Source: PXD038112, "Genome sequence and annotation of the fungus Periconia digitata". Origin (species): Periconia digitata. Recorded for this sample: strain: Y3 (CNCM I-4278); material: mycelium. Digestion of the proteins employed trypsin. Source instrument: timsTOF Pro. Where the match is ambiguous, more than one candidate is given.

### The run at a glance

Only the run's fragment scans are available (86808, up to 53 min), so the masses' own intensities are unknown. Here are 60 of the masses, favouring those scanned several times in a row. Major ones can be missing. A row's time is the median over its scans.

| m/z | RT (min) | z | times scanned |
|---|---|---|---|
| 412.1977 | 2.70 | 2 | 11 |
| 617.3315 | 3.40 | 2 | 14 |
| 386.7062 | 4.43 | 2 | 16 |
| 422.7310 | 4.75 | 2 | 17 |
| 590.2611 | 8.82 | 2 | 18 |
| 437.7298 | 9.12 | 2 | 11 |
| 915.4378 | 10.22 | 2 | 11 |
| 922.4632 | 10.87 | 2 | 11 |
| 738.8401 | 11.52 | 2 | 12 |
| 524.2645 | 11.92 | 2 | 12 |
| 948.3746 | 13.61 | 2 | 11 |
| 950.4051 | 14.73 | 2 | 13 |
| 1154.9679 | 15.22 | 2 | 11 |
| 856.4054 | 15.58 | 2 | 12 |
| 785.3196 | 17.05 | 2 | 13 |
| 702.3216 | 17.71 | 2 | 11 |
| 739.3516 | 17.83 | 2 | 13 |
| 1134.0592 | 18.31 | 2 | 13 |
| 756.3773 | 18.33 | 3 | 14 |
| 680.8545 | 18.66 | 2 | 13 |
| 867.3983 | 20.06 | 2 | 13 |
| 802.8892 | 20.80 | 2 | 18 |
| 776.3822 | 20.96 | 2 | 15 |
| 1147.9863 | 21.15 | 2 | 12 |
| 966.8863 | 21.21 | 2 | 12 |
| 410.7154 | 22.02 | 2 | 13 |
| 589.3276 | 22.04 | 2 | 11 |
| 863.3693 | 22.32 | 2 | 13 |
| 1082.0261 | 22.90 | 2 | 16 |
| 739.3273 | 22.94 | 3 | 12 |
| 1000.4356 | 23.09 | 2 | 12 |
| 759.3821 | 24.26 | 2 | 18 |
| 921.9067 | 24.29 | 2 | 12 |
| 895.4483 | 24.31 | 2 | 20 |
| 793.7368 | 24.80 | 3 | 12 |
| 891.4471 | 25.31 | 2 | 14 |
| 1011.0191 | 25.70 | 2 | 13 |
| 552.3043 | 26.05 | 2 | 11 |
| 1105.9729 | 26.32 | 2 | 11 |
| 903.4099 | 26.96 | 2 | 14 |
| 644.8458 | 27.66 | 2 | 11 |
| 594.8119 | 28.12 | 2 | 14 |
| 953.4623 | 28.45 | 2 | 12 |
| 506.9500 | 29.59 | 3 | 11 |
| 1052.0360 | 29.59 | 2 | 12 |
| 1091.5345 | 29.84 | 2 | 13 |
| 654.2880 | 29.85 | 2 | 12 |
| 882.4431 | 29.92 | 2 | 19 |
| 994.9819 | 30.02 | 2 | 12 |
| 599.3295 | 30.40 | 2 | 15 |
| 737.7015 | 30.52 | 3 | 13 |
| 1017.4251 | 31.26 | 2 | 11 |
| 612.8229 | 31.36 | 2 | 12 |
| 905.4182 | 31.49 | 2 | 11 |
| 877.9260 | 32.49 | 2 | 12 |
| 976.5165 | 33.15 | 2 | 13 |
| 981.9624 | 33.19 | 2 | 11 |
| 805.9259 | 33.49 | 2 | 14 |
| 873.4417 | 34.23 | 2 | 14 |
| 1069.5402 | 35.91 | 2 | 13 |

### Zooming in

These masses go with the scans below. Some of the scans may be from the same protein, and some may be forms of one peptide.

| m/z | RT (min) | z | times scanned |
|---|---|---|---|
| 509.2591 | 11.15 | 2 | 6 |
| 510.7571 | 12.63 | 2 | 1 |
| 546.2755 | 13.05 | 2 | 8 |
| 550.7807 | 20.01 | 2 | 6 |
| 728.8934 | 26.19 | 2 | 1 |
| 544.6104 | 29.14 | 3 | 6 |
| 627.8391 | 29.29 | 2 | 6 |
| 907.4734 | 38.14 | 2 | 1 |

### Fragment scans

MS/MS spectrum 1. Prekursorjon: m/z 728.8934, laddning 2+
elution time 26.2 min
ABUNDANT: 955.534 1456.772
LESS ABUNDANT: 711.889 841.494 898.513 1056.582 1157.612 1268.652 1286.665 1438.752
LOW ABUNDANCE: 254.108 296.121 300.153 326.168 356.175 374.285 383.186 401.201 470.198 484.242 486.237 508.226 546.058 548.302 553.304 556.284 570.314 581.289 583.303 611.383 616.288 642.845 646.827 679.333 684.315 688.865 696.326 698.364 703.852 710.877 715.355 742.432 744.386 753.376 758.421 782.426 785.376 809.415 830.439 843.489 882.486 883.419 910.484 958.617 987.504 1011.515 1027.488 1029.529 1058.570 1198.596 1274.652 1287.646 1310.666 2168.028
Annotated peaks: 300.15 b3, 383.19 b4-H2O, 401.20 b4, 484.24 b5-H2O, 570.31 y11-H2O++, 611.38 y5, 616.29 b7, 646.83 b13-H2O++, 715.36 b8, 742.43 y6, 841.49 y7, 898.51 y8, 955.53 y9, 1056.58 y10, 1157.61 y11, 1268.65 y12-H2O, 1286.67 y12, 1310.67 b13, 1456.77 p
First choice: GIETTGGVMTHLIK
Estimated probability: 99%
Source protein: Endoplasmic reticulum chaperone BiP (PDIGIT_LOCUS5104, A0A9W4U9G3)

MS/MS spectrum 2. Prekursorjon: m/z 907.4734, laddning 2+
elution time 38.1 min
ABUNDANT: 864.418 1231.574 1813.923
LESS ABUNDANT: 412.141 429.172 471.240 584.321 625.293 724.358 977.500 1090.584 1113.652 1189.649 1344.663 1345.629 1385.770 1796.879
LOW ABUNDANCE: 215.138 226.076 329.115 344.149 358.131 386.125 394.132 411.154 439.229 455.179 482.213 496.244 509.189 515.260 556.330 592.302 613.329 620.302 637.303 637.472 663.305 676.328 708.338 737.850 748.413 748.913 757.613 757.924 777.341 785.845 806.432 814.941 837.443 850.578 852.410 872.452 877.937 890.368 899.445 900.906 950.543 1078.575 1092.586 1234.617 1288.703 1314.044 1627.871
Annotated peaks: 358.13 internal DNQ, 412.14 b4-NH3, 429.17 b4, 439.23 internal NQPV, 625.29 b6, 724.36 b7, 748.41 y13-H2O++, 748.91 y13-NH3++, 837.44 b8, 864.42 y7, 977.50 y8, 1078.58 b10, 1090.58 y9, 1189.65 y10, 1385.77 y12, 1627.87 y14
First choice: ADNQPVVLIQVFEGER
Estimated probability: 99%
Source protein: Endoplasmic reticulum chaperone BiP (PDIGIT_LOCUS5104, A0A9W4U9G3)

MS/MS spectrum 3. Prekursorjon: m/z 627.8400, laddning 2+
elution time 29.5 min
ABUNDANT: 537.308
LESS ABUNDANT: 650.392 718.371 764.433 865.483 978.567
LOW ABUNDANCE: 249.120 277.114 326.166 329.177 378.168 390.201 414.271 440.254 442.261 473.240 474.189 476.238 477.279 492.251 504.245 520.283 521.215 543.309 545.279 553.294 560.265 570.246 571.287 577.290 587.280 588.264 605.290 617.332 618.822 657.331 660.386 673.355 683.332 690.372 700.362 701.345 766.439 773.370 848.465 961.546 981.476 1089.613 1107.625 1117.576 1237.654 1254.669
Annotated peaks: 249.12 a2, 277.11 b2, 329.18 internal LTN, 390.20 b3, 440.25 y4, 442.26 internal LTNI, 473.24 b4-H2O, 520.28 y5-NH3, 537.31 y5, 577.29 a5, 587.28 b5-H2O, 588.26 b5-NH3, 605.29 b5, 650.39 y6, 690.37 a6, 700.36 b6-H2O, 701.35 b6-NH3, 718.37 b6, 764.43 y7, 848.47 y8-NH3, 865.48 y8, 961.55 y9-NH3, 978.57 y9, 1089.61 y10-H2O, 1107.63 y10, 1254.67 p
First choice: FELTNIPPAPR
Estimated probability: 99%
Source protein: Endoplasmic reticulum chaperone BiP (PDIGIT_LOCUS5104, A0A9W4U9G3)

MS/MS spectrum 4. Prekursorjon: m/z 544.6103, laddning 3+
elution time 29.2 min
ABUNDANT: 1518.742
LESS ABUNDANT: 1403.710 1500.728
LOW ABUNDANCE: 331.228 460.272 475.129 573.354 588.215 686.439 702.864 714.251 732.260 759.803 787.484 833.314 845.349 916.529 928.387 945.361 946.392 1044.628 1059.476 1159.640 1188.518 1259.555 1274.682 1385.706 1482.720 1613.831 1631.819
Annotated peaks: 331.23 y3, 460.27 y4, 475.13 internal DEDD, 573.35 y5, 588.22 b5, 686.44 y6, 787.48 y7, 845.35 b7, 916.53 y8, 928.39 b8-H2O, 946.39 b8, 1044.63 y9, 1059.48 b9, 1159.64 y10, 1274.68 y11, 1385.71 y12-H2O, 1403.71 y12, 1500.73 y13-H2O, 1518.74 y13, 1631.82 p
First choice: IDEDDKETLLEAIK
Estimated probability: 99%
Source protein: Endoplasmic reticulum chaperone BiP (PDIGIT_LOCUS5104, A0A9W4U9G3)

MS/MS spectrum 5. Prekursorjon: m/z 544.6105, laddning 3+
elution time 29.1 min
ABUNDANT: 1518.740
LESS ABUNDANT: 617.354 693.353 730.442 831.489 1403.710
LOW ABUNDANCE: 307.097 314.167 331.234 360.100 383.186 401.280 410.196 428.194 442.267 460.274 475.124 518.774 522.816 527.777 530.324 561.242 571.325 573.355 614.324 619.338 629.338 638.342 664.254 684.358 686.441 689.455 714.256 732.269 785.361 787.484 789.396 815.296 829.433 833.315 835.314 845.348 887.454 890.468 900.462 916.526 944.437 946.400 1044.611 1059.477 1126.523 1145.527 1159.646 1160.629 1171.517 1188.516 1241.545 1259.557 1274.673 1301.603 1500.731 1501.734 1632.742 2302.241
Same precursor as scan 4 and at about the same time. The peaks in common include scan 4's y6, y7, y8, y9, y10, y11, y12 and y13.
Annotated peaks: 314.17 internal LEA, 331.23 y3, 360.10 internal DED, 442.27 y4-H2O, 460.27 y4, 475.12 internal DEDD, 522.82 y9++, 571.33 y10-H2O++, 573.36 y5, 686.44 y6, 693.35 y12-H2O++, 787.48 y7, 845.35 b7, 916.53 y8, 946.40 b8, 1044.61 y9, 1059.48 b9, 1159.65 y10, 1274.67 y11, 1301.60 b11, 1403.71 y12, 1500.73 y13-H2O, 1501.73 y13-NH3, 1518.74 y13
First choice: IDEDDKETLLEAIK
Estimated probability: 99%
Source protein: Endoplasmic reticulum chaperone BiP (PDIGIT_LOCUS5104, A0A9W4U9G3)

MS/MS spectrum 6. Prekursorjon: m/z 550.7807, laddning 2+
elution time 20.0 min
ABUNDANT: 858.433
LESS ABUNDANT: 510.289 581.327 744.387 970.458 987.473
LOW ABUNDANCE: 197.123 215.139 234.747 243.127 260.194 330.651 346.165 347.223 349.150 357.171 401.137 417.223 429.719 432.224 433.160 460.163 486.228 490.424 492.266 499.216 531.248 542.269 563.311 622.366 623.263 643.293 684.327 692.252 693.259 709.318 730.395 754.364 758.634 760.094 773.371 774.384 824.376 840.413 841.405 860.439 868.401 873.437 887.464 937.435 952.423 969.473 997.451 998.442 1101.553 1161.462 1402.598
Annotated peaks: 215.14 a2, 260.19 y2, 347.22 y3, 349.15 internal NYA, 357.17 b3, 429.72 y7++, 510.29 y4, 542.27 p-NH3++, 563.31 y5-H2O, 581.33 y5, 744.39 y6, 840.41 y7-H2O, 841.41 y7-NH3, 858.43 y7, 937.44 b8-NH3, 969.47 y8-H2O, 970.46 y8-NH3, 987.47 y8
First choice: LENYAYSLK
Estimated probability: 99%
Source protein: Endoplasmic reticulum chaperone BiP (PDIGIT_LOCUS5104, A0A9W4U9G3)

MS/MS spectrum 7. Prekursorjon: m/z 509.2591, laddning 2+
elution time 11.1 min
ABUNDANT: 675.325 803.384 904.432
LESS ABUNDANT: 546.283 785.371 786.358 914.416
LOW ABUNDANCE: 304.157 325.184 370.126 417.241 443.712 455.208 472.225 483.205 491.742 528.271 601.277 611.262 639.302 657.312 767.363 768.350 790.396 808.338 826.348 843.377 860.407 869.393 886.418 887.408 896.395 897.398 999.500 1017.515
Annotated peaks: 304.16 y2, 325.18 b3-H2O, 417.24 y3, 443.71 y7-H2O++, 455.21 b4-NH3, 528.27 y4-H2O, 546.28 y4, 601.28 b5, 657.31 y5-H2O, 675.33 y5, 785.37 y6-H2O, 786.36 y6-NH3, 803.38 y6, 886.42 y7-H2O, 887.41 y7-NH3, 904.43 y7, 1017.52 p
First choice: LTQEEIER
Estimated probability: 99%
Source protein: Endoplasmic reticulum chaperone BiP (PDIGIT_LOCUS5104, A0A9W4U9G3)

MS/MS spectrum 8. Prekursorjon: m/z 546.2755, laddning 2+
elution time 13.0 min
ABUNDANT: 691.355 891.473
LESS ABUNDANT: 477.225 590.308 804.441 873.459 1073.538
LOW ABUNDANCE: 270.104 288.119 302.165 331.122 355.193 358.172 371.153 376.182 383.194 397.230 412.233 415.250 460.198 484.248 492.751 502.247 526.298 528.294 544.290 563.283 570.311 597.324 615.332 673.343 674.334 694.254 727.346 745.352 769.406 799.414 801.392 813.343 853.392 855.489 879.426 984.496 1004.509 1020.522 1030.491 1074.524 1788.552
Annotated peaks: 270.10 b3-H2O, 288.12 b3, 331.12 internal TND, 358.17 y3-H2O, 376.18 y3, 383.19 b4-H2O, 415.25 internal SITI, 460.20 y4-NH3, 477.23 y4, 484.25 b5-H2O, 502.25 b5, 590.31 y5, 597.32 b6-H2O, 615.33 b6, 673.34 y6-H2O, 674.33 y6-NH3, 691.36 y6, 804.44 y7, 873.46 y8-H2O, 891.47 y8, 1020.52 y9
First choice: AESITITNDK
Estimated probability: 99%
Source protein: Endoplasmic reticulum chaperone BiP (PDIGIT_LOCUS5104, A0A9W4U9G3)

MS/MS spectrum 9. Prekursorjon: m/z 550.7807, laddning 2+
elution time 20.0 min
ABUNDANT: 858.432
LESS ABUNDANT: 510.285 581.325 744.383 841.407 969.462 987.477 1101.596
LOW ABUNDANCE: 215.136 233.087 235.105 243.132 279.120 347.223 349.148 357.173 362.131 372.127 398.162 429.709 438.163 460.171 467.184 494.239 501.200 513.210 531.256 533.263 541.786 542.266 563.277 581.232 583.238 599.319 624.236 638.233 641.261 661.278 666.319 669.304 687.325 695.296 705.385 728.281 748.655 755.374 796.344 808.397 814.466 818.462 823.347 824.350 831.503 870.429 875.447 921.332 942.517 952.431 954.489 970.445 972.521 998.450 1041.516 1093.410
The same precursor as scan 6 and at about the same time. Shared peaks include that scan's b3, y3, y4, y5, y6, y7 and y8.
Annotated peaks: 215.14 a2, 235.11 internal YA, 243.13 b2, 347.22 y3, 349.15 internal NYA, 357.17 b3, 494.24 y8++, 510.29 y4, 541.79 p-H2O++, 542.27 p-NH3++, 581.33 y5, 744.38 y6, 823.35 b7-H2O, 824.35 b7-NH3, 841.41 y7-NH3, 858.43 y7, 969.46 y8-H2O, 970.45 y8-NH3, 987.48 y8
First choice: LENYAYSLK
Estimated probability: 99%
Source protein: Endoplasmic reticulum chaperone BiP (PDIGIT_LOCUS5104, A0A9W4U9G3)

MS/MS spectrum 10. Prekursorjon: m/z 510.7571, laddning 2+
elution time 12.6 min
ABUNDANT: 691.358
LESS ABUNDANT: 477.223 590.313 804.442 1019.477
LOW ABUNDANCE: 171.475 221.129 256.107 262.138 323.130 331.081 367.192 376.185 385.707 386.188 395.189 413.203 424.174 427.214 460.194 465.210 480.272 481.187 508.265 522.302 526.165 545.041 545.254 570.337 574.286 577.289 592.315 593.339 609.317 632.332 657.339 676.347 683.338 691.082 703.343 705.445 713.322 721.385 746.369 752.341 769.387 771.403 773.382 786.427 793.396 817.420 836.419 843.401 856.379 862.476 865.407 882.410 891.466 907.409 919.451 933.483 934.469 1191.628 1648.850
Compared with scan 8, this peptide measures about 71.04 Da lighter. Recurring here: that scan's y3, y4, y5, y6, y7 and y8.
Annotated peaks: 262.14 y2, 376.19 y3, 413.20 b4-H2O, 460.19 y4-NH3, 477.22 y4, 590.31 y5, 691.36 y6, 786.43 y7-H2O, 804.44 y7, 891.47 y8
First choice: ESITITNDK
Estimated probability: 99%
Source protein: Endoplasmic reticulum chaperone BiP (PDIGIT_LOCUS5104, A0A9W4U9G3)

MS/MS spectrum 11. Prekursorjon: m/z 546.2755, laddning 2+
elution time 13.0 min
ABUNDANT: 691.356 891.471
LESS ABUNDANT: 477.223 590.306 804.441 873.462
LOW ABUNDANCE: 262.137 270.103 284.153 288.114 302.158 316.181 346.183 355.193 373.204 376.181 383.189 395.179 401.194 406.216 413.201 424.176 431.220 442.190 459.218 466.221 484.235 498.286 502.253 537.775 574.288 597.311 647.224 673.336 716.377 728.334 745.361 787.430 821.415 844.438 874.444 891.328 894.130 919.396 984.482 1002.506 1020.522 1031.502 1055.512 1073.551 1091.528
Same precursor as scan 8 and at about the same time. Shared peaks include scan 8's b5, y3, y4, y5, y6, y7, y8 and y9.
Annotated peaks: 262.14 y2, 270.10 b3-H2O, 288.11 b3, 346.18 y6++, 373.20 a4, 376.18 y3, 383.19 b4-H2O, 401.19 b4, 459.22 y4-H2O, 477.22 y4, 484.24 b5-H2O, 502.25 b5, 537.78 p-NH3++, 590.31 y5, 597.31 b6-H2O, 673.34 y6-H2O, 691.36 y6, 716.38 b7, 787.43 y7-NH3, 804.44 y7, 873.46 y8-H2O, 874.44 y8-NH3, 891.47 y8, 1002.51 y9-H2O, 1020.52 y9
First choice: AESITITNDK
Estimated probability: 99%
Source protein: Endoplasmic reticulum chaperone BiP (PDIGIT_LOCUS5104, A0A9W4U9G3)

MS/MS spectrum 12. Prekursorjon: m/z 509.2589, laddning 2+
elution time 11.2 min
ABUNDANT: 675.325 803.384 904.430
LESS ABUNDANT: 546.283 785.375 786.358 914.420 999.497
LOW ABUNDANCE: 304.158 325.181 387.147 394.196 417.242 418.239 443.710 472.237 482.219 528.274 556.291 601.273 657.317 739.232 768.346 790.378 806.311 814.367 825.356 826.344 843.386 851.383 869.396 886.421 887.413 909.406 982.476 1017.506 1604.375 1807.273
Same precursor as scan 7 and at about the same time. The peaks in common include scan 7's b5, y2, y3, y4, y5, y6 and y7.
Annotated peaks: 304.16 y2, 325.18 b3-H2O, 387.15 internal QEE, 417.24 y3, 443.71 y7-H2O++, 472.24 b4, 528.27 y4-H2O, 546.28 y4, 601.27 b5, 657.32 y5-H2O, 675.33 y5, 785.38 y6-H2O, 786.36 y6-NH3, 803.38 y6, 886.42 y7-H2O, 904.43 y7, 1017.51 p
First choice: LTQEEIER
Estimated probability: 99%
Source protein: Endoplasmic reticulum chaperone BiP (PDIGIT_LOCUS5104, A0A9W4U9G3)

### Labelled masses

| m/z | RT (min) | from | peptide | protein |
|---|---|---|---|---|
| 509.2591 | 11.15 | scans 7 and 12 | LTQEEIER | Endoplasmic reticulum chaperone BiP (A0A9W4U9G3) |
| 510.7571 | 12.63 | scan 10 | ESITITNDK | Endoplasmic reticulum chaperone BiP (A0A9W4U9G3) |
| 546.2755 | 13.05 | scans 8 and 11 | AESITITNDK | Endoplasmic reticulum chaperone BiP (A0A9W4U9G3) |
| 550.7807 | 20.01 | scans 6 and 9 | LENYAYSLK | Endoplasmic reticulum chaperone BiP (A0A9W4U9G3) |
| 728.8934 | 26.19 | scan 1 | GIETTGGVMTHLIK | Endoplasmic reticulum chaperone BiP (A0A9W4U9G3) |
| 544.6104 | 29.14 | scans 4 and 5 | IDEDDKETLLEAIK | Endoplasmic reticulum chaperone BiP (A0A9W4U9G3) |
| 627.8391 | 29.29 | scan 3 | FELTNIPPAPR | Endoplasmic reticulum chaperone BiP (A0A9W4U9G3) |
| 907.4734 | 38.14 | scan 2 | ADNQPVVLIQVFEGER | Endoplasmic reticulum chaperone BiP (A0A9W4U9G3) |

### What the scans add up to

- Scans 1, 2, 3, 4, 5, 6, 7, 8, 9, 10, 11 and 12: 8 peptides of Endoplasmic reticulum chaperone BiP (PDIGIT_LOCUS5104, A0A9W4U9G3). These scans cover residues 446-459, 476-491, 503-513, 542-551, 554-561, 586-594 and 607-620 of its 674 residues.